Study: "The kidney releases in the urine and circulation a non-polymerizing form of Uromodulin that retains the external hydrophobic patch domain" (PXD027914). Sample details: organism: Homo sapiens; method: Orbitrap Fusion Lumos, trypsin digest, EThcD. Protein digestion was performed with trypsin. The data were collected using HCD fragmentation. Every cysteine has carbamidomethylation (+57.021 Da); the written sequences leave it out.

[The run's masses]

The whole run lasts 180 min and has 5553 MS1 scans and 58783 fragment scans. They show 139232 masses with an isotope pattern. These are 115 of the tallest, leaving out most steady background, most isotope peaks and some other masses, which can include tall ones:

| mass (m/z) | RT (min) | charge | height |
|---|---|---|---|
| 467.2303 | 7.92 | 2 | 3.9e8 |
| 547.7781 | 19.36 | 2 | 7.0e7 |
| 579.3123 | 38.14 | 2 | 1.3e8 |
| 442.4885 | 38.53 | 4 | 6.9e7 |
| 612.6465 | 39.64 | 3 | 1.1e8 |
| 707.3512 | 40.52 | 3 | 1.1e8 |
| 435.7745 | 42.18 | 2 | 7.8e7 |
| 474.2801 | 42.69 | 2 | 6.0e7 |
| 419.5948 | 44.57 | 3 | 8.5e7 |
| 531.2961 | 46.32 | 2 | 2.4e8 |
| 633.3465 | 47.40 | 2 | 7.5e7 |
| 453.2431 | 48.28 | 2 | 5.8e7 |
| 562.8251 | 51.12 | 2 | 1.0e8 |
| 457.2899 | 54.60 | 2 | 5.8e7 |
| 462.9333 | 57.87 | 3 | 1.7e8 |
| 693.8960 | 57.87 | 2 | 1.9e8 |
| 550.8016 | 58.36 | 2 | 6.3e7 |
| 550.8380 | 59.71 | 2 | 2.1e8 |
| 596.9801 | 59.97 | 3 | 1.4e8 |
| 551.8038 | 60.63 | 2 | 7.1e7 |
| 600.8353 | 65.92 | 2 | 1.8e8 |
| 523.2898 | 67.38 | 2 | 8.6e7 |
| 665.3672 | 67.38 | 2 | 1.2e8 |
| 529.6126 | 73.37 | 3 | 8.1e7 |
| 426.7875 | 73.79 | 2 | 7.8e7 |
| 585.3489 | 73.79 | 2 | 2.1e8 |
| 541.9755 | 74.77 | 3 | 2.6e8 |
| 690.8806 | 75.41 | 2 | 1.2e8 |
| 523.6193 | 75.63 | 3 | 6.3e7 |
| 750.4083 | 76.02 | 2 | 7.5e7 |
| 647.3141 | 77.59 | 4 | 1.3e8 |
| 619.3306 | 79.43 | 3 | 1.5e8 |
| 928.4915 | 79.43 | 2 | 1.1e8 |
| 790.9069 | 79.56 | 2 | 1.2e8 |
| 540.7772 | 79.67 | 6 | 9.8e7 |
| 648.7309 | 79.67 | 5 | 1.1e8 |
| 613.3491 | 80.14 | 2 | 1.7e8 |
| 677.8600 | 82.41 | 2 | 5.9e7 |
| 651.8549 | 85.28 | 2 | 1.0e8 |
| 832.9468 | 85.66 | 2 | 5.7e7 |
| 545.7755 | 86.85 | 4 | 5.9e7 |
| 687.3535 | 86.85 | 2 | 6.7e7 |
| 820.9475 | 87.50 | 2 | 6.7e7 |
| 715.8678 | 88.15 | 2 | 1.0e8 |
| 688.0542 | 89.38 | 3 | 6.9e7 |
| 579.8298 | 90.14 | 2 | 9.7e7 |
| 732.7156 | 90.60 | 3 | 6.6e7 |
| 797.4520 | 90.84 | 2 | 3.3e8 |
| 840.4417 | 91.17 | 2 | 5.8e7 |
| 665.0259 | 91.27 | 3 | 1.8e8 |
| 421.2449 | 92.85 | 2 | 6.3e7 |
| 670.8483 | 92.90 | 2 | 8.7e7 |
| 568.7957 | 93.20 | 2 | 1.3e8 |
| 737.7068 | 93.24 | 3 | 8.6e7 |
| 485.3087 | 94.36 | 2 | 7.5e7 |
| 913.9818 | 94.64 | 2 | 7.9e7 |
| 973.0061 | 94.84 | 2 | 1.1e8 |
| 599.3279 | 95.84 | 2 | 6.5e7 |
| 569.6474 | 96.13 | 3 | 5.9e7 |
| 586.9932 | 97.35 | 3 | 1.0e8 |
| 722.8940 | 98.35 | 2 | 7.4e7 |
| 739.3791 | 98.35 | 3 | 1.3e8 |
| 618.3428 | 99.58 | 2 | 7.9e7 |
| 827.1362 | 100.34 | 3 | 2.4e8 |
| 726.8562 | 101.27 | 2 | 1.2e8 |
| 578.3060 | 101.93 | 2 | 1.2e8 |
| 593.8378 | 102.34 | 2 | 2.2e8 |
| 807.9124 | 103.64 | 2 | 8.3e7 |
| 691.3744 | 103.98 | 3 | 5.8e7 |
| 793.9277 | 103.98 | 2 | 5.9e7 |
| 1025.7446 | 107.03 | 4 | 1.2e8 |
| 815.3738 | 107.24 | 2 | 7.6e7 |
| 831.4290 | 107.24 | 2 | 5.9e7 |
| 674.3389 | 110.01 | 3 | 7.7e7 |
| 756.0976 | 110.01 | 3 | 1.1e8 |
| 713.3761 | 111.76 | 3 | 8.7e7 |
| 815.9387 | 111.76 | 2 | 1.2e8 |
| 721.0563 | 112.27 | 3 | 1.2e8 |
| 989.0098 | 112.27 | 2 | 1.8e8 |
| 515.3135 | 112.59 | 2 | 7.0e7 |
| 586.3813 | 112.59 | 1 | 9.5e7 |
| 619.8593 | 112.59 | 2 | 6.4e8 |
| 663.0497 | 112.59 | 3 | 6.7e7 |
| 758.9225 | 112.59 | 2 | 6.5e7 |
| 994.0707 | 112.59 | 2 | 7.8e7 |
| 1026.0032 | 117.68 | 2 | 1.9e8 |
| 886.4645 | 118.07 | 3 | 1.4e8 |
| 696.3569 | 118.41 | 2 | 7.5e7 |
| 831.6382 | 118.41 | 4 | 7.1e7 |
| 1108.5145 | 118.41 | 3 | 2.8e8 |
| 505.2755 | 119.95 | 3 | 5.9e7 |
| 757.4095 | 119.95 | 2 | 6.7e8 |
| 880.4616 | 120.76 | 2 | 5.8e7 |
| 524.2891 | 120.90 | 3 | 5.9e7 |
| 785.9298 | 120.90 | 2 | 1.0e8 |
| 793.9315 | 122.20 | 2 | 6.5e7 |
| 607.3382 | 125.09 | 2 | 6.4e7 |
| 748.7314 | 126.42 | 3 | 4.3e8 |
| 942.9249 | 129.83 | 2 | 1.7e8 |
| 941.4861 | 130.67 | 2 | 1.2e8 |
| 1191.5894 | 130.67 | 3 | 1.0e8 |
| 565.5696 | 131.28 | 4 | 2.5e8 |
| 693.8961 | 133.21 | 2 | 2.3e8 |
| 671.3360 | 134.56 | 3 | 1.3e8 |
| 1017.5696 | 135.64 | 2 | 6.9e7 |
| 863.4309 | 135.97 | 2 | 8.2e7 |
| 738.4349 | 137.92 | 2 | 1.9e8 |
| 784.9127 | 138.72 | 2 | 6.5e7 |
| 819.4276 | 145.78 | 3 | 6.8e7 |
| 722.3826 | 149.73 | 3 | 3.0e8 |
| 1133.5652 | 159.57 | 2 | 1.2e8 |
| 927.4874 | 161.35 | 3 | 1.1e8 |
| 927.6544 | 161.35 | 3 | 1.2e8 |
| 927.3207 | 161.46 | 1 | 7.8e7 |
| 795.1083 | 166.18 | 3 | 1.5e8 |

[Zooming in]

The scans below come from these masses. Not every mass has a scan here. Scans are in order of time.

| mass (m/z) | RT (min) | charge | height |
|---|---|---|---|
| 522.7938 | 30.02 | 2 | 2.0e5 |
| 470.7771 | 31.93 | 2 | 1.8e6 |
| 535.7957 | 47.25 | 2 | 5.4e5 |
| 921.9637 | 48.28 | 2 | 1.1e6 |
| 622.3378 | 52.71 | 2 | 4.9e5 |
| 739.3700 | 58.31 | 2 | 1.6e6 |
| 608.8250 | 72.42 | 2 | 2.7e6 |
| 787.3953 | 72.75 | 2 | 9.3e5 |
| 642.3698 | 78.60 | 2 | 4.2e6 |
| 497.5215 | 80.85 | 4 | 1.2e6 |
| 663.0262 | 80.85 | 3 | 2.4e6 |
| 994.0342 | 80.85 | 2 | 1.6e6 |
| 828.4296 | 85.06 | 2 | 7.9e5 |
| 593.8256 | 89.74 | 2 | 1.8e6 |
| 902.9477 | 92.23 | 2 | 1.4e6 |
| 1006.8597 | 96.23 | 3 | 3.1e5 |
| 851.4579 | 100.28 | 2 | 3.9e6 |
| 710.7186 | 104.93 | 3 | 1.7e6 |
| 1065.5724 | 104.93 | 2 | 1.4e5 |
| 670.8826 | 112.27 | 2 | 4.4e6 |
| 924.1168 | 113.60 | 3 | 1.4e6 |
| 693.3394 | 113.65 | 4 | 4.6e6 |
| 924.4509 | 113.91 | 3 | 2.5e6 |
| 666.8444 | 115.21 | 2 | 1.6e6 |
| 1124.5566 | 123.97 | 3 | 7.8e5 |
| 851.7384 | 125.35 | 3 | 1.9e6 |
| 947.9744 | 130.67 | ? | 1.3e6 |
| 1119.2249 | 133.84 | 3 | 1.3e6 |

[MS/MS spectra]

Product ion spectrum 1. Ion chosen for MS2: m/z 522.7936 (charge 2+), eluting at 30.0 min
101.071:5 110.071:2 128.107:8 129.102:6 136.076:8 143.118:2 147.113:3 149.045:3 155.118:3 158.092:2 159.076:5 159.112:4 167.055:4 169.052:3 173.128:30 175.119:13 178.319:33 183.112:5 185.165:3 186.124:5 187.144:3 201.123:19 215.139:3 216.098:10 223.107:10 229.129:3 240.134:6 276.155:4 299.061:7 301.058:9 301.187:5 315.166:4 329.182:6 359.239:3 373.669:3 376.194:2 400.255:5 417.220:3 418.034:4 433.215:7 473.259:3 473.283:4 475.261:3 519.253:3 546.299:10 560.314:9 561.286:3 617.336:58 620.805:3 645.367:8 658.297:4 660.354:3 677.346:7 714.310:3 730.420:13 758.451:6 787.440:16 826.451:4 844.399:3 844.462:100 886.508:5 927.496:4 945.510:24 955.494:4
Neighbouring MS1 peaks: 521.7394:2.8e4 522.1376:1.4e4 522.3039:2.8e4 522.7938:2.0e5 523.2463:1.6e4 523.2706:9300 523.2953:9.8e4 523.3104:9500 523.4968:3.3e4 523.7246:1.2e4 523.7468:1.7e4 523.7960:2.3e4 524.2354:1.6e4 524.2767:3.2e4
Suggested sequence: VTGGLGSNLAR (prob. 99%)
Interpreted peaks:
158.092: y1-NH3
159.076: internal-TG
173.128: a2
175.119: y1
183.112: b2-H2O
201.123: b2
216.098: internal-TGG
229.129: y2-NH3
240.134: b3-H2O
315.166: b4
329.182: internal-TGGL
359.239: y3
473.259: y10^2
473.283: y4
560.314: y5
617.336: y6
730.420: y7
787.440: y8
826.451: y9-H2O
844.462: y9
927.496: y10-H2O
945.510: y10

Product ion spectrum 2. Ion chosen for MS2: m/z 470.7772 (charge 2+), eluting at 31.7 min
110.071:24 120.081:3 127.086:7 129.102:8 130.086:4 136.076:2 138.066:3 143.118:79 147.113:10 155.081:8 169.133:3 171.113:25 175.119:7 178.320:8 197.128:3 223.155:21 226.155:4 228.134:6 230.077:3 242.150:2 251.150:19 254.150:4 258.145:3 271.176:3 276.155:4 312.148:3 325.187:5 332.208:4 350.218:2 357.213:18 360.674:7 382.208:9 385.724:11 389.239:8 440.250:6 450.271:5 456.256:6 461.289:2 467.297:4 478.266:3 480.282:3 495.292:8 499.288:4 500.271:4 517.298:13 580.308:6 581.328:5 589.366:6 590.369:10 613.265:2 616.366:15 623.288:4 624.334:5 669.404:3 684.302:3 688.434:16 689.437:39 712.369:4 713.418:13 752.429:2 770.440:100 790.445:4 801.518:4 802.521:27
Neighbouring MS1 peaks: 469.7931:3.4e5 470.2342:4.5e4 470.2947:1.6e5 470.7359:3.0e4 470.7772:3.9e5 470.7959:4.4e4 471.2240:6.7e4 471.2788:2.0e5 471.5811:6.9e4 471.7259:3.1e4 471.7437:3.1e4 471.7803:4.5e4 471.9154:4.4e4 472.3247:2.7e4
Suggested sequence: AVGPVQIEK (prob. 99%)
Interpreted peaks:
127.086: internal-GP-CO
129.102: y1-H2O
130.086: y1-NH3
143.118: a2
147.113: y1
155.081: internal-GP
169.133: internal-PV-CO
171.113: b2
197.128: internal-PV
228.134: b3
242.150: internal-QI
254.150: internal-VGP
258.145: y2-H2O
276.155: y2
325.187: b4
357.213: y6^2
382.208: internal-GPVQ
385.724: y7^2
389.239: y3
499.288: y4-H2O
500.271: y4-NH3
517.298: y4
616.366: y5
713.418: y6
752.429: y7-H2O
770.440: y7

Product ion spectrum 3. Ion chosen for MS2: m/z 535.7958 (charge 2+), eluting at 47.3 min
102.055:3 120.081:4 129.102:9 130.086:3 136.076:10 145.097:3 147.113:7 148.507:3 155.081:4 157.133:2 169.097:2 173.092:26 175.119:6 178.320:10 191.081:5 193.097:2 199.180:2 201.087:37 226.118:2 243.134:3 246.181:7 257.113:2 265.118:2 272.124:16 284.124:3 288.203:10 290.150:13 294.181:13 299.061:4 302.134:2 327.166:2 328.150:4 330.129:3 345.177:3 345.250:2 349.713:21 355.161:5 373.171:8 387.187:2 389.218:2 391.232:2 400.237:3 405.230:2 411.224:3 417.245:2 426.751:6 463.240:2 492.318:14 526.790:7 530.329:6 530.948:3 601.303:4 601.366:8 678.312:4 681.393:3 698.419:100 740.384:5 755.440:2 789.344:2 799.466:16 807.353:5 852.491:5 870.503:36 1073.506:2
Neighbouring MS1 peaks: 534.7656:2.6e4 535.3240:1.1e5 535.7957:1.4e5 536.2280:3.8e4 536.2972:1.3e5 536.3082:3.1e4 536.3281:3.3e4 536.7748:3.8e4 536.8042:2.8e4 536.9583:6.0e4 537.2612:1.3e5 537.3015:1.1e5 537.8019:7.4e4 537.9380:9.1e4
Suggested sequence: AEATPALEIR (prob. 99%)
Interpreted peaks:
102.055: immonium E
169.097: internal-PA
173.092: a2
175.119: y1
201.087: b2
243.134: internal-LE
272.124: b3
284.124: internal-EAT-H2O
288.203: y2
302.134: internal-EAT
345.177: a4
349.713: y6^2
355.161: b4-H2O
373.171: b4
391.232: y7-H2O^2
400.237: y7^2
411.224: internal-PALE
417.245: y3
426.751: y8-H2O^2
526.790: precursor-H2O^2
530.329: y4
601.366: y5
681.393: y6-NH3
698.419: y6
799.466: y7
852.491: y8-H2O
870.503: y8

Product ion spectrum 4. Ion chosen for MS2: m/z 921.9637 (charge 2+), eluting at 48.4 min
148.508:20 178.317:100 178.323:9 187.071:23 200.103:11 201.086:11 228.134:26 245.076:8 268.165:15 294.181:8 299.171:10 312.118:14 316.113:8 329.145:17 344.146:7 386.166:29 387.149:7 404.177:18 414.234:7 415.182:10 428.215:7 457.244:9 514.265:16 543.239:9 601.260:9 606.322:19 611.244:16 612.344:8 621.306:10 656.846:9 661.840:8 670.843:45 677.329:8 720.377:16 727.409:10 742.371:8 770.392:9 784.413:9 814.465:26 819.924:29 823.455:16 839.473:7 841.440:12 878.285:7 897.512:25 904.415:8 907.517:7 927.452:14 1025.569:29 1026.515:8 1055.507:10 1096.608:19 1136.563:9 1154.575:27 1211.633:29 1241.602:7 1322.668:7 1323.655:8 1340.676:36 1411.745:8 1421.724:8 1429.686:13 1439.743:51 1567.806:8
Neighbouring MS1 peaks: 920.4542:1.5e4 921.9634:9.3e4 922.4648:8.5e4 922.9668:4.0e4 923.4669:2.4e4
Suggested sequence: VSVQGQKGLQADEVQAEG (prob. 99%)
Interpreted peaks:
187.071: y2-H2O
200.103: internal-QA
201.086: internal-AE
228.134: internal-VQ
245.076: internal-DE
268.165: b3-H2O
299.171: internal-GLQ
316.113: internal-ADE
329.145: internal-QAE
344.146: internal-DEV
386.166: y4-H2O
387.149: y4-NH3
404.177: y4
414.234: b4
415.182: internal-ADEV
428.215: internal-LQAD
606.322: b12^2
661.840: b13-H2O^2
670.843: b13^2
720.377: b14^2
727.409: b7
784.413: b15^2
819.924: b16^2
897.512: b9
1025.569: b10
1096.608: b11
1211.633: b12
1322.668: b13-H2O
1323.655: b13-NH3
1340.676: b13
1411.745: a14
1421.724: b14-H2O
1429.686: y14
1439.743: b14
1567.806: b15

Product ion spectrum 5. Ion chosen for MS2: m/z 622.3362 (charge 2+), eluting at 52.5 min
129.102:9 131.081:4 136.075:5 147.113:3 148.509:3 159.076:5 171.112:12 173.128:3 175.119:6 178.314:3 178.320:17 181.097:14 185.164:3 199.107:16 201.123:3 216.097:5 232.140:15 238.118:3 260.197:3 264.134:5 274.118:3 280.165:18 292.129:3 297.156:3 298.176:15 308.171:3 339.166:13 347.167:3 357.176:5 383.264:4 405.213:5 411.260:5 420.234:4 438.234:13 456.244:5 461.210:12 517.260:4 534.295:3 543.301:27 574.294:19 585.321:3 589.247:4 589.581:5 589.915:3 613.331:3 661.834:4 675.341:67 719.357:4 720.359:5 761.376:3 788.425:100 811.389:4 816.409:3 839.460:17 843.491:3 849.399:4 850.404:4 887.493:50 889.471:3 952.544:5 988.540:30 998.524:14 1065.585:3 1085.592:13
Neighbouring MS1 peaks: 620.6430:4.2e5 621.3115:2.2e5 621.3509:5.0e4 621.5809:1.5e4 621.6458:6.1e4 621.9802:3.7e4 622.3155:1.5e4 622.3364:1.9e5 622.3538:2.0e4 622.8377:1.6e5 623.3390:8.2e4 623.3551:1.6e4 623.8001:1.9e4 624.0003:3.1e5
Suggested sequence: ASPTVITLNDGR (prob. 99%)
Interpreted peaks:
131.081: a2
159.076: b2
171.112: internal-PT-CO
173.128: internal-TV-CO
175.119: y1
181.097: internal-PT-H2O
199.107: internal-PT
201.123: internal-TV
232.140: y2
238.118: b3-H2O
280.165: internal-PTV-H2O
298.176: internal-PTV
339.166: b4-H2O
347.167: y3
357.176: b4
411.260: internal-PTVI
438.234: b5-H2O
456.244: b5
461.210: y4
534.295: y10-H2O^2
543.301: y10^2
574.294: y5
613.331: precursor-H2O^2
675.341: y6
788.425: y7
887.493: y8
988.540: y9
1085.592: y10

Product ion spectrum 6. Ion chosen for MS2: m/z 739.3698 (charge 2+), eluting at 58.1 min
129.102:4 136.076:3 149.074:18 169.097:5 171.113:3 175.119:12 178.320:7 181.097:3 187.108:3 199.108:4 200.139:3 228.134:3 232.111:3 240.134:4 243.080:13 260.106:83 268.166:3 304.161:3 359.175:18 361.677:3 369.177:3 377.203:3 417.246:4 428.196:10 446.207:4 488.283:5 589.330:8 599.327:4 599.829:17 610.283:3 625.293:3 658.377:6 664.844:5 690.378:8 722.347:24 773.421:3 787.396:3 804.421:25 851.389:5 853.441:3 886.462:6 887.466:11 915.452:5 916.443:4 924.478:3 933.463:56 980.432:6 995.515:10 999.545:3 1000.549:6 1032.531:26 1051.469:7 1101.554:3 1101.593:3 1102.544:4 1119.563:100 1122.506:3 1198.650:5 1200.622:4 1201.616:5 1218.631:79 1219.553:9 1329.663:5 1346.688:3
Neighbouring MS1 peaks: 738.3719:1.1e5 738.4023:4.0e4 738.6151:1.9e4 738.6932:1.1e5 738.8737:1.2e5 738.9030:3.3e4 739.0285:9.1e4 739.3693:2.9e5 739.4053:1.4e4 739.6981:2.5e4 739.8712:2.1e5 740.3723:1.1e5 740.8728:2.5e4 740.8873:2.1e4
Suggested sequence: MQVSVENTTALER (prob. 50%); alternatively MQVSVENTTAIER (prob. 50%)
The I/L forms fit the peaks equally well.
Interpreted peaks, assuming the first:
169.097: internal-VS-H2O
175.119: y1
187.108: internal-VS
200.139: internal-QV-CO
228.134: internal-QV
232.111: a2
243.080: b2-NH3
260.106: b2
304.161: y2
359.175: b3
417.246: y3
428.196: b4-H2O
446.207: b4
488.283: y4
589.330: y5
664.844: y12-H2O^2
690.378: y6
787.396: y7-NH3
804.421: y7
915.452: y8-H2O
916.443: y8-NH3
933.463: y8
1032.531: y9
1101.554: y10-H2O
1102.544: y10-NH3
1119.563: y10
1200.622: y11-H2O
1201.616: y11-NH3
1218.631: y11
1329.663: y12-NH3
1346.688: y12

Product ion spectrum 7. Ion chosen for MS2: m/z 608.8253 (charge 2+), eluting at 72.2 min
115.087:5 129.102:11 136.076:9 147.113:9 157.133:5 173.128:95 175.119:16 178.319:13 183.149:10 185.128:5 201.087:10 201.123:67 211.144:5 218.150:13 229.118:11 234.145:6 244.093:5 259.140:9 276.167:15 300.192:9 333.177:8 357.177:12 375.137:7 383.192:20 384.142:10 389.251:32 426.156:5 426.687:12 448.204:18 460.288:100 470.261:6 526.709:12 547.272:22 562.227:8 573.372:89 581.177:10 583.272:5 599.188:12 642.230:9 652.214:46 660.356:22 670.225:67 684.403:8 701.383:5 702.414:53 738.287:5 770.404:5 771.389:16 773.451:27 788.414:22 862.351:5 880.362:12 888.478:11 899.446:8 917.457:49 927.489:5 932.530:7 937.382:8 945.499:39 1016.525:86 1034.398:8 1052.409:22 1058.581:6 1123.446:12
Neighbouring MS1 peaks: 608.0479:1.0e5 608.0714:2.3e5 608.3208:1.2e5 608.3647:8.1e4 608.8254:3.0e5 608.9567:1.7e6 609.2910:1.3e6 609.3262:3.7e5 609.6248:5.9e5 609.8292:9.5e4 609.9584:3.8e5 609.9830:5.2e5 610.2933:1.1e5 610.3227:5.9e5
Suggested sequence: TVVEQLVDDAK (prob. 99%)
Interpreted peaks:
129.102: y1-H2O
147.113: y1
173.128: a2
201.123: b2
218.150: y2
300.192: b3
333.177: y3
357.177: internal-VEQ
448.204: y4
470.261: internal-VEQL
547.272: y5
660.356: y6
770.404: y7-H2O
771.389: y7-NH3
788.414: y7
899.446: y8-H2O
917.457: y8
1016.525: y9

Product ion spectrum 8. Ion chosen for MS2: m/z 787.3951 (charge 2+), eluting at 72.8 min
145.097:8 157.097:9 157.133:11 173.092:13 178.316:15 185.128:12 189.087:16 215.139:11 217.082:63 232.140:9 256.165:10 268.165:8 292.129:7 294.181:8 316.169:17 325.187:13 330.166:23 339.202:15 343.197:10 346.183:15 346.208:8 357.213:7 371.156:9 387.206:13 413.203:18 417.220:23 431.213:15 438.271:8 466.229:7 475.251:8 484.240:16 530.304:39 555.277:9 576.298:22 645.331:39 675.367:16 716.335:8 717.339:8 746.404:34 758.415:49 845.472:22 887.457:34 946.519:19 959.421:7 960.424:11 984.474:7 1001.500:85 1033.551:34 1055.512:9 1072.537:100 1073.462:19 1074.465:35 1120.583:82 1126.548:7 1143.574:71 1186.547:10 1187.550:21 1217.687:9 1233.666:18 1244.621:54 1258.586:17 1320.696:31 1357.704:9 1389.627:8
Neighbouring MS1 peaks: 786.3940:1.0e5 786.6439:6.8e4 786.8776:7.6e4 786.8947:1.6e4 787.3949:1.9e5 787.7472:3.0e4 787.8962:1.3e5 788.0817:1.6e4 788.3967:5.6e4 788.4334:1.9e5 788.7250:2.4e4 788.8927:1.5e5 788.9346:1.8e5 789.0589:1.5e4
Suggested sequence: SELTAANELDLANGR (prob. 99%)
Interpreted peaks:
145.097: internal-TA-CO
173.092: internal-TA
189.087: a2
215.139: internal-LT
217.082: b2
232.140: y2
330.166: b3
346.183: y3
357.213: internal-LTAA
413.203: b4-H2O
417.220: y4
431.213: b4
484.240: b5-H2O
530.304: y5
555.277: b6-H2O
645.331: y6
758.415: y7
887.457: y8
984.474: y9-NH3
1001.500: y9
1055.512: y10-NH3
1072.537: y10
1126.548: y11-NH3
1143.574: y11
1244.621: y12
1357.704: y13
Another precursor seems to contribute: ALMAINNEYTNYR/2 at m/z 786.88, with b2 185.128, b3 316.169, b4 387.206, y5 716.335, y7 959.421, y8 1073.462, y9 1186.547

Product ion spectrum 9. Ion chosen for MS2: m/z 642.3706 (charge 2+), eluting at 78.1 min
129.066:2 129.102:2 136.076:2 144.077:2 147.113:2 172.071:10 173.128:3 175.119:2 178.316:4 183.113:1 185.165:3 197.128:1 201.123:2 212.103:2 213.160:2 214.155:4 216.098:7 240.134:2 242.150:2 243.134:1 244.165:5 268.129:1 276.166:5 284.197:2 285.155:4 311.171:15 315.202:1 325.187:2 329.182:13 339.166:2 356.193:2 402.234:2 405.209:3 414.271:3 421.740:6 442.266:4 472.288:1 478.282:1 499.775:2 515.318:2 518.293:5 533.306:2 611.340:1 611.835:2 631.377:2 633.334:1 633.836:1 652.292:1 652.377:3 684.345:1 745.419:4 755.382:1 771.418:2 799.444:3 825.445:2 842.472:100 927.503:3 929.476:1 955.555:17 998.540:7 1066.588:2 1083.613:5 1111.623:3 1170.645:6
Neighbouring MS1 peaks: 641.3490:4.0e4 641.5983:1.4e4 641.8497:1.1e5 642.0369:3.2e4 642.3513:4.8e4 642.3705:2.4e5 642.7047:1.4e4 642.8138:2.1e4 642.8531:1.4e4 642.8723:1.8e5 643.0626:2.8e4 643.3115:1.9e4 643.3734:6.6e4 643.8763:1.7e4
Suggested sequence: ISQLPNIIETR (prob. 99%)
Interpreted peaks:
173.128: a2
175.119: y1
183.113: b2-H2O
201.123: b2
212.103: internal-PN
214.155: internal-QL-CO
216.098: internal-SQ
242.150: internal-QL
243.134: internal-IE
276.166: y2
311.171: b3-H2O
325.187: internal-LPN
329.182: b3
405.209: y3
414.271: a4
421.740: y7^2
442.266: b4
478.282: y8^2
518.293: y4
533.306: y9-H2O^2
631.377: y5
745.419: y6
825.445: y7-NH3
842.472: y7
955.555: y8
1066.588: y9-NH3
1083.613: y9
1170.645: y10

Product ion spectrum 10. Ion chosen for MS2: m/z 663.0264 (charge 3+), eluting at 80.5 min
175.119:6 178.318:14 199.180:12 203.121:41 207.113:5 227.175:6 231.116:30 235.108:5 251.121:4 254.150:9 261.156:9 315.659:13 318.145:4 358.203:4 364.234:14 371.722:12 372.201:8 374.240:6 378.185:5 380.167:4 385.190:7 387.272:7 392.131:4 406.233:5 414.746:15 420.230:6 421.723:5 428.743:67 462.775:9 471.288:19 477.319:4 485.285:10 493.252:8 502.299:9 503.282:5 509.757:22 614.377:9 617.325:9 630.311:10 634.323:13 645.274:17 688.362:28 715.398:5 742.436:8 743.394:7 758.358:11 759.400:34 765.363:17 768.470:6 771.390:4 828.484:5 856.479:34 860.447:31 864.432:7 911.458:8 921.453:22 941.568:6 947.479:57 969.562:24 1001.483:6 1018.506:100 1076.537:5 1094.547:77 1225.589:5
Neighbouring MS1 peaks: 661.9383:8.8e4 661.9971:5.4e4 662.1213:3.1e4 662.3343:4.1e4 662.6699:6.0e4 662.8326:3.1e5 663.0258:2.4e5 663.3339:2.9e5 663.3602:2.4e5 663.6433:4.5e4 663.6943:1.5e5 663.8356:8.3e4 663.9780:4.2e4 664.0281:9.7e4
Suggested sequence: LLHIHQNIPGVMMEINK (prob. 99%)
Interpreted peaks:
199.180: a2
227.175: b2
254.150: internal-PGV
261.156: y2
364.234: b3
371.722: b6^2
374.240: y3
380.167: internal-HQN
385.190: internal-PGVM
392.131: internal-MME
420.230: b7-NH3^2
428.743: b7^2
477.319: b4
485.285: b8^2
493.252: internal-IHQN
503.282: y4
509.757: y9^2
614.377: b5
634.323: y5
645.274: internal-PGVMME
742.436: b6
765.363: y6
828.484: a7
856.479: b7
864.432: y7
921.453: y8
941.568: a8
969.562: b8
1001.483: y9-NH3
1018.506: y9
Another precursor seems to contribute: VMFSTAADDIVR/2 at m/z 662.83, with y1 175.119, b2 231.116, b3 378.185, y3 387.272, y4 502.299, y5 617.325, y6 688.362, y7 759.400, y8 860.447, y9 947.479, y10 1094.547, y11 1225.589

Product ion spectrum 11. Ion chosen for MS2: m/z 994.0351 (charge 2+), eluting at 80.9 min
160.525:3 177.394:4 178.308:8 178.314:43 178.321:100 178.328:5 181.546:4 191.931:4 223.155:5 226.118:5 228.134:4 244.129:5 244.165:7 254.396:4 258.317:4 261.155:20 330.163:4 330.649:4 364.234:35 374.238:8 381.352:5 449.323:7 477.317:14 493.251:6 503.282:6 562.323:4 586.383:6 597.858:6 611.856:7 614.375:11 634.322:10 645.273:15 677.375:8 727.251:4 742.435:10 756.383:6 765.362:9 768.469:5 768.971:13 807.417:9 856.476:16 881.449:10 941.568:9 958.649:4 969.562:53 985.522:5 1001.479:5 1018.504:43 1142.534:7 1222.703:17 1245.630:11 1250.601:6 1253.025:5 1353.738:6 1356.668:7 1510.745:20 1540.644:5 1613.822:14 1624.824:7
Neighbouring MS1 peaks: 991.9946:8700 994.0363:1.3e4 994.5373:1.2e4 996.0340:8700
The same neutral mass as scan 10, in a different charge state and at about the same time. Recurring here: scan 10's b7, b8, y2, y3, y4, y5, y6 and y9.
Suggested sequence: LLHIHQNIPGVMMEINK (prob. 99%)
Interpreted peaks:
228.134: internal-NI
244.129: y2-NH3
261.155: y2
364.234: b3
374.238: y3
449.323: a4
477.317: b4
493.251: internal-IHQN
503.282: y4
562.323: b10^2
586.383: a5
611.856: b11^2
614.375: b5
634.322: y5
645.273: internal-PGVMME
677.375: b12^2
742.435: b6
765.362: y6
807.417: b14^2
856.476: b7
941.568: a8
969.562: b8
985.522: precursor-NH3^2
1001.479: y9-NH3
1018.504: y9
1222.703: b11
1245.630: y11
1353.738: b12
1356.668: y12-NH3
1510.745: y13
1613.822: b14

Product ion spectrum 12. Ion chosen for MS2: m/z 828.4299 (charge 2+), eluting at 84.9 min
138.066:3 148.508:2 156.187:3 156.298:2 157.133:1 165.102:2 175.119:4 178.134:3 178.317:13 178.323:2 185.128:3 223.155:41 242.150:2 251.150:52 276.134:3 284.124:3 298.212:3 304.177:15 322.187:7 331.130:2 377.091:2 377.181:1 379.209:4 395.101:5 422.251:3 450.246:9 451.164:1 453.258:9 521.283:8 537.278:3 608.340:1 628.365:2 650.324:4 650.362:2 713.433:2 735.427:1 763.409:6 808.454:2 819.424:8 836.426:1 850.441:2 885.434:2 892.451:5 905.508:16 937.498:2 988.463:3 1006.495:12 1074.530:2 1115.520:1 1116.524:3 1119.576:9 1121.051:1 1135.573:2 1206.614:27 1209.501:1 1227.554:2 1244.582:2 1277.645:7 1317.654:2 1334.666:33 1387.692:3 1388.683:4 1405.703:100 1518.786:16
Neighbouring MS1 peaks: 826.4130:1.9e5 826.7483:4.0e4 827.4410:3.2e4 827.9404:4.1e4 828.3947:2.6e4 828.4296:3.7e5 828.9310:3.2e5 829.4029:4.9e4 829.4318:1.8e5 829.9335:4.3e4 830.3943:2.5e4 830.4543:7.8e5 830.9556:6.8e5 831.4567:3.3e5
Suggested sequence: HLAGASLNEIEAQFR (prob. 99%)
Interpreted peaks:
157.133: internal-LA-CO
175.119: y1
185.128: internal-LA
223.155: a2
242.150: internal-LAG
251.150: b2
276.134: internal-QF
304.177: b3-H2O
322.187: b3
379.209: b4
422.251: a5
450.246: b5
521.283: y4
537.278: b6
650.324: y5
650.362: b7
763.409: y6
819.424: precursor-H2O^2
892.451: y7
1006.495: y8
1119.576: y9
1135.573: b11
1206.614: b12
1277.645: y11
1334.666: b13
1387.692: y13-H2O
1388.683: y13-NH3
1405.703: y13
1518.786: y14

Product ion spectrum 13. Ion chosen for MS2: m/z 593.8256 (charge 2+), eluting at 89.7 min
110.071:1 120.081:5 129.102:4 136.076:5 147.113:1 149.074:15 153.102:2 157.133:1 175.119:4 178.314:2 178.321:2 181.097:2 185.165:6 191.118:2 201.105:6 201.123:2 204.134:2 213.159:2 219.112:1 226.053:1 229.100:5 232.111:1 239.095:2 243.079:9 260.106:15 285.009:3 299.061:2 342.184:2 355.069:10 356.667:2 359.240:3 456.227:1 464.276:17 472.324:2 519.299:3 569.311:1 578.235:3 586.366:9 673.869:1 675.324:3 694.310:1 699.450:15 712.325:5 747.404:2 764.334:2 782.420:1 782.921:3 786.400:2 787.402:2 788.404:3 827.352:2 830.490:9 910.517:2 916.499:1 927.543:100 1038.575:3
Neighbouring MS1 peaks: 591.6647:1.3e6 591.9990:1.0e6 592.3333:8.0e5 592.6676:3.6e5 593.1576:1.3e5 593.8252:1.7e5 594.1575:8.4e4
Suggested sequence: MQPMLNIALR (prob. 99%)
Interpreted peaks:
175.119: y1
201.105: internal-PM-CO
229.100: internal-PM
232.111: a2
243.079: b2-NH3
260.106: b2
342.184: internal-PML
359.240: y3
456.227: internal-PMLN
464.276: y8^2
472.324: y4
569.311: internal-PMLNI
586.366: y5
699.450: y6
830.490: y7
910.517: y8-NH3
927.543: y8
1038.575: y9-NH3

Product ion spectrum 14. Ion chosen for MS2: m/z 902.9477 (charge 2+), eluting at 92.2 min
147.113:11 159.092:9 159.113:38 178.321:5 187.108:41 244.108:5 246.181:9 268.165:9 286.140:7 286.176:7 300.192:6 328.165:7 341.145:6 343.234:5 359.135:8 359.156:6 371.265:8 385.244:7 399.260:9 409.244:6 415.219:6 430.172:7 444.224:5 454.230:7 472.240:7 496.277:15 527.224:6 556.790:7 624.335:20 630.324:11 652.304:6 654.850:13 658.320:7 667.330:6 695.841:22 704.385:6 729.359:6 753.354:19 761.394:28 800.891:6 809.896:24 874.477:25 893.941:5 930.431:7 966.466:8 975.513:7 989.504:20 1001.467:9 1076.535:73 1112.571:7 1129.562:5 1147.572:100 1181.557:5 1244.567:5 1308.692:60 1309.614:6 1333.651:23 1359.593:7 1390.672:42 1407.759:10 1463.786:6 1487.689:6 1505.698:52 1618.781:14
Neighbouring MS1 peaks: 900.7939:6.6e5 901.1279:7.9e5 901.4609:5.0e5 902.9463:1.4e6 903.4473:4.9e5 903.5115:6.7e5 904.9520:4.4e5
Suggested sequence: SVIDGWASDLHQSYVK (prob. 99%)
Interpreted peaks:
147.113: y1
159.092: immonium W
159.113: a2
187.108: b2
244.108: internal-GW
246.181: y2
286.140: internal-IDG
300.192: b3
359.135: internal-DGW
409.244: y3
415.219: b4
430.172: internal-DGWA
454.230: b5-H2O
472.240: b5
496.277: y4
624.335: y5
630.324: a6
658.320: b6
667.330: y11^2
695.841: y12^2
729.359: b7
753.354: y13^2
761.394: y6
800.891: y14-H2O^2
809.896: y14^2
874.477: y7
893.941: precursor-H2O^2
989.504: y8
1076.535: y9
1129.562: y10-H2O
1147.572: y10
1181.557: b11
1309.614: b12
1333.651: y11
1390.672: y12
1487.689: y13-H2O
1505.698: y13
1618.781: y14
Another precursor seems to contribute: LTAIVPVHFVGEEAPVK/2 at m/z 903.51, with b3 286.176, y3 343.234, b4 399.260, y9 975.513, y10 1112.571, y12 1308.692, y13 1407.759, b14 1463.786

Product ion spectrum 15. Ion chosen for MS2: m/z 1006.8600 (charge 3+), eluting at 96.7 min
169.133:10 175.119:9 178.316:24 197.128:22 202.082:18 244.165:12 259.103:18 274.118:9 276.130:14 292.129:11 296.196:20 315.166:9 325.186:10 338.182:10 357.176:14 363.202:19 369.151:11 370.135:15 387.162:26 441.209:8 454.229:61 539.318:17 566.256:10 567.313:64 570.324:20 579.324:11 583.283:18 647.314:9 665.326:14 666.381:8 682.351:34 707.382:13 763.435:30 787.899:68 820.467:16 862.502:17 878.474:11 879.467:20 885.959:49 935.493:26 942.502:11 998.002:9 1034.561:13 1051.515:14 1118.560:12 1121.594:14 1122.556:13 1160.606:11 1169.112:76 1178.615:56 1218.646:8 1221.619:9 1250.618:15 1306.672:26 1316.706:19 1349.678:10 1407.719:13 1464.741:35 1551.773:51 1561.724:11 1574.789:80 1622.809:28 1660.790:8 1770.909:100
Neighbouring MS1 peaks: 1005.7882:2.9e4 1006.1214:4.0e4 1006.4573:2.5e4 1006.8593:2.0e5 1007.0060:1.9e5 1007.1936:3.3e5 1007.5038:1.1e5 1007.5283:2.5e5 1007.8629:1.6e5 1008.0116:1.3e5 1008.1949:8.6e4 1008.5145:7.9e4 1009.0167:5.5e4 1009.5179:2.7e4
Suggested sequence: SNGQPVVPINEIPVPQGAVAGDHTAPTQPK (prob. 99%)
Interpreted peaks:
169.133: internal-PV-CO
197.128: internal-PV
202.082: b2
244.165: y2
259.103: b3
296.196: internal-PVV
325.186: internal-QPV
357.176: internal-INE
369.151: b4-H2O
370.135: b4-NH3
387.162: b4
454.229: internal-PINE
566.256: b6-NH3
567.313: internal-PINEI
570.324: y5
583.283: b6
665.326: b7-NH3
682.351: b7
787.899: y16^2
879.467: y8
885.959: y18^2
942.502: y19^2
1051.515: y10
1122.556: y11
1160.606: y23-NH3^2
1169.112: y23^2
1218.646: y24^2
1221.619: y12
1316.706: y26^2
1349.678: y14
1574.789: y16
1770.909: y18
Another precursor seems to contribute: FSGVASGTQGSVDLQQLYR/2 at m/z 1007.01, with y1 175.119, b3 292.129, y2 338.182, y4 579.324, y5 707.382, y6 820.467, y7 935.493, y8 1034.561, y9 1121.594, y10 1178.615, y11 1306.672, y12 1407.719, y13 1464.741, y14 1551.773, y15 1622.809

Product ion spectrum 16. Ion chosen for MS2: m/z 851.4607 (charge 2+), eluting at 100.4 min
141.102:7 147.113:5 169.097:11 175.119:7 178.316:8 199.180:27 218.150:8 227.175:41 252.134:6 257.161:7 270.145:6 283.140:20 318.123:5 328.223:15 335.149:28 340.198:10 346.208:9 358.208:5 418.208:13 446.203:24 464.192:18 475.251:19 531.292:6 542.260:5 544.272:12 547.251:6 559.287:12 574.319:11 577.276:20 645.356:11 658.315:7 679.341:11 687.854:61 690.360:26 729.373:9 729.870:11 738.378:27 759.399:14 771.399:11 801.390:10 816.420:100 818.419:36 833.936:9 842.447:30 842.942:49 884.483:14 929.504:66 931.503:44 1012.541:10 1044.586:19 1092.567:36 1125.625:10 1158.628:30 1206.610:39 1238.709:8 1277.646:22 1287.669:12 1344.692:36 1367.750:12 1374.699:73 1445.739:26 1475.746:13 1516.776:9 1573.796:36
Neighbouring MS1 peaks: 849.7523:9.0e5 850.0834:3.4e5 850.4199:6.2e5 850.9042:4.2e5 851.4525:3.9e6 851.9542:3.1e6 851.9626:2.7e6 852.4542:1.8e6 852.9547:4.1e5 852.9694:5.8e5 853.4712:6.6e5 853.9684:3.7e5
Suggested sequence: LLTPANYIGNAVEQAK (prob. 99%)
Interpreted peaks:
141.102: internal-PA-CO
147.113: y1
169.097: internal-PA
199.180: a2
218.150: y2
227.175: b2
252.134: internal-TPA-H2O
270.145: internal-TPA
283.140: internal-PAN
328.223: b3
346.208: y3
446.203: internal-PANY
475.251: y4
559.287: internal-PANYI
574.319: y5
645.356: y6
679.341: y13-NH3^2
687.854: y13^2
729.373: y14-H2O^2
729.870: y14-NH3^2
738.378: y14^2
759.399: y7
816.420: y8
842.942: precursor-NH3^2
929.504: y9
1092.567: y10
1206.610: y11
1277.646: y12
1374.699: y13
1475.746: y14
Another precursor seems to contribute: KGATGENLLQLLECR/2 at m/z 851.46, with y1 175.119, b3 257.161, y2 335.149, b4 358.208, y3 464.192, b6 544.272, y4 577.276, b7 658.315, y5 690.360, b8 771.399, y6 818.419, b9 884.483, y7 931.503, b10 1012.541, y8 1044.586, b11 1125.625, y9 1158.628, b12 1238.709, y10 1287.669, y11 1344.692, b13 1367.750, y12 1445.739, y13 1516.776, y14 1573.796

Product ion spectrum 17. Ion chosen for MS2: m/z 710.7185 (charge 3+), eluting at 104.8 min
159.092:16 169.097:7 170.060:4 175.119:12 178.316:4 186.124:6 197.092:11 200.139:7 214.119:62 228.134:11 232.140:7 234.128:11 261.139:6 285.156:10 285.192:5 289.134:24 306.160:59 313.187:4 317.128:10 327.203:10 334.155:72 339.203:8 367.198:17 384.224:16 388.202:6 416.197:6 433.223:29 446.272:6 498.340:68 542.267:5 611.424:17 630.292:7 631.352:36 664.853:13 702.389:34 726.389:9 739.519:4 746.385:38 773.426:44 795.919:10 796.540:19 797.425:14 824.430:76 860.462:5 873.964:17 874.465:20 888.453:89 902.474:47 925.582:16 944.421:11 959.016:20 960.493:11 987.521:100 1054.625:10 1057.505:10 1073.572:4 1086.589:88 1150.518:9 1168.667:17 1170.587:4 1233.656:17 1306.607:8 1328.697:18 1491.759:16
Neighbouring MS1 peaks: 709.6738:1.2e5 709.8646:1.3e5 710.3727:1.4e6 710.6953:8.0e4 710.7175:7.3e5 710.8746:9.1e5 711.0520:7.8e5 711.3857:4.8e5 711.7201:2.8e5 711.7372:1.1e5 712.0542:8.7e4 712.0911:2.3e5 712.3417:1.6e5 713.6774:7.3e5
Suggested sequence: VNLGVGVYCNEEGKIPLLR (prob. 99%)
Interpreted peaks:
175.119: y1
186.124: a2
197.092: b2-NH3
214.119: b2
285.156: internal-NLG
313.187: internal-GVGV
327.203: b3
367.198: b4-NH3
384.224: b4
498.340: y4
611.424: y5
664.853: y11^2
739.519: y6
746.385: y12^2
795.919: y13^2
796.540: y7
824.430: y14^2
873.964: y15^2
874.465: y15^2+i
902.474: y16^2
925.582: y8
959.016: y17^2
1054.625: y9
1168.667: y10
1328.697: y11
1491.759: y12

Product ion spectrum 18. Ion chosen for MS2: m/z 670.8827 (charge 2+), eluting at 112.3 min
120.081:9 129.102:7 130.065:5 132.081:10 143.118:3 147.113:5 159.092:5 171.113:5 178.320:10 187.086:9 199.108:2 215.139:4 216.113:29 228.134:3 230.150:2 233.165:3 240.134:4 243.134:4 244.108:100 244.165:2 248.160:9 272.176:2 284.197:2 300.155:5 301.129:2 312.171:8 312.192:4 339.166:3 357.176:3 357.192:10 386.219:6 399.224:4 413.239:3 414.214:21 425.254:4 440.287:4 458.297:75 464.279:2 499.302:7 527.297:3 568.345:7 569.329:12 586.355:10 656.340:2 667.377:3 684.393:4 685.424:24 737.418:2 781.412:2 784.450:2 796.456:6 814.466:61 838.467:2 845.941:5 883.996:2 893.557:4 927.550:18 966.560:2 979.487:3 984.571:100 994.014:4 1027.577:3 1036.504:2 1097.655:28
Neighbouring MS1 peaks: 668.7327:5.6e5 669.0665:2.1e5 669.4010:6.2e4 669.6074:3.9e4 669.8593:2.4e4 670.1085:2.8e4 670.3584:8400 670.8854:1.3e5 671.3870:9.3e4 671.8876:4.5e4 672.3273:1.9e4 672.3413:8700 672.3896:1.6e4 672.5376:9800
Suggested sequence: GWLGIEVQPLTK (prob. 99%)
Interpreted peaks:
129.102: y1-H2O
143.118: internal-LG-CO
147.113: y1
159.092: immonium W
171.113: internal-LG
215.139: internal-LT
216.113: a2
228.134: internal-VQ
230.150: y2-H2O
243.134: internal-IE
244.108: b2
248.160: y2
284.197: internal-LGI
300.155: internal-GIE
312.192: internal-PLT
339.166: internal-EVQ-H2O
357.176: internal-EVQ
357.192: b3
386.219: a4
399.224: y7-NH3^2
413.239: internal-LGIE
414.214: b4
440.287: y4-H2O
458.297: y4
464.279: y8^2
499.302: a5
527.297: b5
568.345: y5-H2O
569.329: y5-NH3
586.355: y5
656.340: b6
685.424: y6
796.456: y7-H2O
814.466: y7
927.550: y8
966.560: y9-H2O
984.571: y9
1097.655: y10

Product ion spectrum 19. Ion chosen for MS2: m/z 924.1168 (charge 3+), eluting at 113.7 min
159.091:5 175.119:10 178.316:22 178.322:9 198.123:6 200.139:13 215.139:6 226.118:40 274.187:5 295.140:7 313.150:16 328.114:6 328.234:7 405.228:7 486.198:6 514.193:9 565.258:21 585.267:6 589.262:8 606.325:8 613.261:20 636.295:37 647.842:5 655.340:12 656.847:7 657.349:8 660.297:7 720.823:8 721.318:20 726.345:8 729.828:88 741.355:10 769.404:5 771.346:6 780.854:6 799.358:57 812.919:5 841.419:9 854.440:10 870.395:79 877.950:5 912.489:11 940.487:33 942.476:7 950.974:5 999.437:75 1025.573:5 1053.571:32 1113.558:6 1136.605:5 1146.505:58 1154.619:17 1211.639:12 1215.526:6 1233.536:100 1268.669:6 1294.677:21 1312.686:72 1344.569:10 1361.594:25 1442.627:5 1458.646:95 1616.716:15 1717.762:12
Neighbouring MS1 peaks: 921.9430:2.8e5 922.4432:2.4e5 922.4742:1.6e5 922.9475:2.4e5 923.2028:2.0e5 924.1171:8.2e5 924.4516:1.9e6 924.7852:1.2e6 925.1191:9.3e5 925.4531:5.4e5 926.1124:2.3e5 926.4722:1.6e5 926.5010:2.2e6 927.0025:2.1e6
Suggested sequence: AKKPDDWVITGTPQSFEAYACMVR (prob. 99%)
Interpreted peaks:
159.091: immonium W
175.119: y1
198.123: internal-PQ-CO
200.139: b2
215.139: internal-IT
226.118: internal-PQ
274.187: y2
295.140: internal-PQS-H2O
313.150: internal-PQS
328.114: internal-PDD
328.234: b3
405.228: y3
514.193: internal-PDDW
565.258: y4
589.262: internal-PQSFE
606.325: b11^2
613.261: internal-PDDWV
636.295: y5
647.842: b12-H2O^2
655.340: b6
656.847: b12^2
657.349: b12^2+i
660.297: internal-PQSFEA
720.823: y12-H2O^2
721.318: y12-NH3^2
726.345: internal-PDDWVI
729.828: y12^2
769.404: b14^2
771.346: y13-H2O^2
799.358: y6
812.919: b15^2
841.419: b7
870.395: y7
912.489: a8
940.487: b8
950.974: b17^2
999.437: y8
1025.573: a9
1053.571: b9
1136.605: b10-H2O
1146.505: y9
1154.619: b10
1211.639: b11
1215.526: y10-H2O
1233.536: y10
1294.677: b12-H2O
1312.686: b12
1344.569: y11-NH3
1361.594: y11
1458.646: y12
1616.716: y14
1717.762: y15

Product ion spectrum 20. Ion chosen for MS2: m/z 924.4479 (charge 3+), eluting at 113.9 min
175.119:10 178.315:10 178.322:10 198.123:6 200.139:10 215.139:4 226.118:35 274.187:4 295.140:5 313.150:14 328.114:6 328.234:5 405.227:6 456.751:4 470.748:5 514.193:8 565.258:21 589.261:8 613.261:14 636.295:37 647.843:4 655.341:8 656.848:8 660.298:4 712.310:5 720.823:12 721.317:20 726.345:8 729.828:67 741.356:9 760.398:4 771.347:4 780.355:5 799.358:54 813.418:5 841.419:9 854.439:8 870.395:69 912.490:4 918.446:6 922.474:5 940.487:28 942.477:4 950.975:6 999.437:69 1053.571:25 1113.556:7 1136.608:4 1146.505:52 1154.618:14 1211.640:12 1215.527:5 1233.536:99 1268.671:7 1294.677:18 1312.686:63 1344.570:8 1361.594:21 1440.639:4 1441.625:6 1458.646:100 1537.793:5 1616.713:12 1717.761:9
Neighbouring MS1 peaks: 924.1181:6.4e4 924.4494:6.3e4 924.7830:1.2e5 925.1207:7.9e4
Suggested sequence: AKKPDDWVITGTPQSFEAYACMVR isolated at M+1 (prob. 99%)
Interpreted peaks:
175.119: y1
198.123: internal-PQ-CO
200.139: b2
215.139: internal-IT
226.118: internal-PQ
274.187: y2
295.140: internal-PQS-H2O
313.150: internal-PQS
328.114: internal-PDD
328.234: b3
405.227: y3
470.748: b8^2
514.193: internal-PDDW
565.258: y4
589.261: internal-PQSFE
613.261: internal-PDDWV
636.295: y5
647.843: b12-H2O^2
655.341: b6
656.848: b12^2
660.298: internal-PQSFEA
720.823: y12-H2O^2
721.317: y12-NH3^2
726.345: internal-PDDWVI
729.828: y12^2
760.398: b14-H2O^2
771.347: y13-H2O^2
780.355: y13^2
799.358: y6
813.418: a7
841.419: b7
870.395: y7
912.490: a8
918.446: precursor-NH3^3
922.474: b8-H2O
940.487: b8
950.975: b17^2
999.437: y8
1053.571: b9
1136.608: b10-H2O
1146.505: y9
1154.618: b10
1211.640: b11
1215.527: y10-H2O
1233.536: y10
1294.677: b12-H2O
1312.686: b12
1344.570: y11-NH3
1361.594: y11
1440.639: y12-H2O
1441.625: y12-NH3
1458.646: y12
1537.793: b14
1616.713: y14
1717.761: y15

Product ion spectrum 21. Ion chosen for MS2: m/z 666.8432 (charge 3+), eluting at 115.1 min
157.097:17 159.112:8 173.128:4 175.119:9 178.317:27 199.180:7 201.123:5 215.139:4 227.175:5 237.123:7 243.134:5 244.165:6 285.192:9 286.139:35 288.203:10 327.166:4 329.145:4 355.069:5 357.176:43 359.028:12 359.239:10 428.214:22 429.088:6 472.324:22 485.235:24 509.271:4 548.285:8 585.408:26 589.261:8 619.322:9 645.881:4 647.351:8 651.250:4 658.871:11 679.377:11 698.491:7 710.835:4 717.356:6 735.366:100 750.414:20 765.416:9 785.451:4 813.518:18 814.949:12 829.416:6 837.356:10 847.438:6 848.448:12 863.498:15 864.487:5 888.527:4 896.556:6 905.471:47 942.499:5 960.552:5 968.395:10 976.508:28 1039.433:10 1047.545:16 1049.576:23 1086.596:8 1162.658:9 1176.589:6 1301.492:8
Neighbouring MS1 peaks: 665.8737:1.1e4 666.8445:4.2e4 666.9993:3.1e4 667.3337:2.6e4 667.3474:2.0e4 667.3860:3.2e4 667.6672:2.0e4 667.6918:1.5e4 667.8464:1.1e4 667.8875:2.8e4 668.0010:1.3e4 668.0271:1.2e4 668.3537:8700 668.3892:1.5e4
Suggested sequence: no reliable match

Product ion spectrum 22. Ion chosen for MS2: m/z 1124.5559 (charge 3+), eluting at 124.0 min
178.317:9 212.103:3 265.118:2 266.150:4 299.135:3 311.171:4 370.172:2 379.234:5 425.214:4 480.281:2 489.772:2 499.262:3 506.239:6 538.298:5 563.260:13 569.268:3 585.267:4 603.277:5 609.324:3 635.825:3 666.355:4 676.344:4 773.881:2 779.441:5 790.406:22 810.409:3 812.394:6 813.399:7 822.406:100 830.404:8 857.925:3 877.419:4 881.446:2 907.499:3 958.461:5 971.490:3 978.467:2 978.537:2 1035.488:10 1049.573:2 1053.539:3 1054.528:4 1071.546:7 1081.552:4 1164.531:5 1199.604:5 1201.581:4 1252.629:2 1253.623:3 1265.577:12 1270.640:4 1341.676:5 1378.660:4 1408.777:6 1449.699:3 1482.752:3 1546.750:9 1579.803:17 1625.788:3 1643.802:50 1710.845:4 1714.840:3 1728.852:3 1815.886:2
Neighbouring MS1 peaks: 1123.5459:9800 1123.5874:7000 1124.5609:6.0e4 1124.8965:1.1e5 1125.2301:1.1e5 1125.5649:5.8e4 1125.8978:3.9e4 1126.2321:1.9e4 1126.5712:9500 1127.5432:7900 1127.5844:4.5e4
Suggested sequence: EYPNVNIQIQAAGSATAPPALTEGTSNLGPM[Oxidation]SR (prob. 99%)
Interpreted peaks:
212.103: internal-PN
265.118: a2
266.150: internal-APP
311.171: internal-PNV
379.234: internal-PPAL
425.214: internal-PNVN
480.281: internal-PPALT
499.262: y5-CH4SO
506.239: y4
538.298: internal-PNVNI
563.260: y5
585.267: b5-H2O
603.277: b5
609.324: internal-PPALTE
666.355: internal-PNVNIQ
676.344: y6
773.881: y15^2
790.406: y16-CH4SO^2
812.394: b7-H2O
813.399: y16-H2O^2
822.406: y16^2
830.404: b7
857.925: y17^2
877.419: y8
958.461: b8
971.490: y10-CH4SO
978.467: y9
1035.488: y10
1053.539: b9-H2O
1054.528: b9-NH3
1071.546: b9
1164.531: y11
1199.604: b10
1201.581: y12-CH4SO
1252.629: b11-H2O
1253.623: b11-NH3
1265.577: y12
1270.640: b11
1341.676: b12
1378.660: y13
1449.699: y14
1482.752: y30-H2O^2
1546.750: y15
1579.803: y16-CH4SO
1625.788: y16-H2O
1643.802: y16
1710.845: b17-H2O
1714.840: y17
1728.852: b17
1815.886: y18

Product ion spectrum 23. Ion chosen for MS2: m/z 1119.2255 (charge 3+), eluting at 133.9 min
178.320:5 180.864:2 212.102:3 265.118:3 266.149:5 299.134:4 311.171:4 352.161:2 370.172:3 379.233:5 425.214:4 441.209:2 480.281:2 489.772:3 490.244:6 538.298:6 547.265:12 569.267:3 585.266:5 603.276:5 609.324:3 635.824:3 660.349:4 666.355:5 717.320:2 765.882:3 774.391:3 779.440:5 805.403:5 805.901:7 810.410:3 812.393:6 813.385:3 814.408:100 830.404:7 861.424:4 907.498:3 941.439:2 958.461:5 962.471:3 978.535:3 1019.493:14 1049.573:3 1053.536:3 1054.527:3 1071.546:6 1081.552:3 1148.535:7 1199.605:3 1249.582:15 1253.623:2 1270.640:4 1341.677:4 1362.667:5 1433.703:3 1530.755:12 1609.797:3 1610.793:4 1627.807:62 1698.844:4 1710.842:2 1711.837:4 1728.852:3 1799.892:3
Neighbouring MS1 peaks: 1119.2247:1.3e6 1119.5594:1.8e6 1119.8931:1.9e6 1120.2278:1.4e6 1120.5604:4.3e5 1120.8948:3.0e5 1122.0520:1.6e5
Compared with scan 22, this peptide measures about 15.99 Da lighter. Recurring here: scan 22's b5, b7, b8, b9, b10, b11, b12 and b17. Moved by the same mass: scan 22's y4 to 490.244, y5 to 547.265, y6 to 660.349, y8 to 861.424, y9 to 962.471.
Suggested sequence: EYPNVNIQIQAAGSATAPPALTEGTSNLGPMSR (prob. 99%)
Interpreted peaks:
212.102: internal-PN
265.118: a2
266.149: internal-APP
311.171: internal-PNV
379.233: internal-PPAL
425.214: internal-PNVN
480.281: internal-PPALT
490.244: y4
538.298: internal-PNVNI
547.265: y5
585.266: b5-H2O
603.276: b5
609.324: internal-PPALTE
660.349: y6
666.355: internal-PNVNIQ
717.320: b6
765.882: y15^2
774.391: y7
805.403: y16-H2O^2
805.901: y16-NH3^2
812.393: b7-H2O
814.408: y16^2
830.404: b7
861.424: y8
941.439: b8-NH3
958.461: b8
962.471: y9
1019.493: y10
1053.536: b9-H2O
1054.527: b9-NH3
1071.546: b9
1148.535: y11
1199.605: b10
1249.582: y12
1253.623: b11-NH3
1270.640: b11
1341.677: b12
1362.667: y13
1433.703: y14
1530.755: y15
1609.797: y16-H2O
1610.793: y16-NH3
1627.807: y16
1698.844: y17
1710.842: b17-H2O
1711.837: b17-NH3
1728.852: b17
1799.892: y18

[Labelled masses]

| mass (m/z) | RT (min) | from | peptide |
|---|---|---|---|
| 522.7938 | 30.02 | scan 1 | VTGGLGSNLAR |
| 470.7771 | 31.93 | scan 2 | AVGPVQIEK |
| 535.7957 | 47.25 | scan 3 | AEATPALEIR |
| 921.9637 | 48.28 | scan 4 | VSVQGQKGLQADEVQAEG |
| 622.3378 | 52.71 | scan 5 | ASPTVITLNDGR |
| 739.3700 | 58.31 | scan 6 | MQVSVENTTALER (I or L uncertain) |
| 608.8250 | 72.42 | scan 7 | TVVEQLVDDAK |
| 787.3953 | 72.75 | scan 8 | SELTAANELDLANGR |
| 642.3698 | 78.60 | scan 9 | ISQLPNIIETR |
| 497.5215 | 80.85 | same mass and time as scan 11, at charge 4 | LLHIHQNIPGVMMEINK |
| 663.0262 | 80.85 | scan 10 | LLHIHQNIPGVMMEINK |
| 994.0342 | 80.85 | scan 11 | LLHIHQNIPGVMMEINK |
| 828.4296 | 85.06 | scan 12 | HLAGASLNEIEAQFR |
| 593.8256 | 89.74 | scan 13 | MQPMLNIALR |
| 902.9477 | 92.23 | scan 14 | SVIDGWASDLHQSYVK |
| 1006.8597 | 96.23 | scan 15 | SNGQPVVPINEIPVPQGAVAGDHTAPTQPK |
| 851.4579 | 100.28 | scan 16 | LLTPANYIGNAVEQAK |
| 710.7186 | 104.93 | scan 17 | VNLGVGVYCNEEGKIPLLR |
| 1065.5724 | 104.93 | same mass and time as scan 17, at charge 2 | VNLGVGVYCNEEGKIPLLR |
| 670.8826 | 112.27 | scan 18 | GWLGIEVQPLTK |
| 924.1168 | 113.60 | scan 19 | AKKPDDWVITGTPQSFEAYACMVR |
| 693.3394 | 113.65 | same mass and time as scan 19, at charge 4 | AKKPDDWVITGTPQSFEAYACMVR |
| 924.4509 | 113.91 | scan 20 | AKKPDDWVITGTPQSFEAYACMVR isolated at M+1 |
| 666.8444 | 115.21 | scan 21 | not assigned |
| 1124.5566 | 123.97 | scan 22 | EYPNVNIQIQAAGSATAPPALTEGTSNLGPM[Oxidation]SR |
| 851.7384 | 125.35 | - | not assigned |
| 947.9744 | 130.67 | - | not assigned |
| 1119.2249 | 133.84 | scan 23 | EYPNVNIQIQAAGSATAPPALTEGTSNLGPMSR |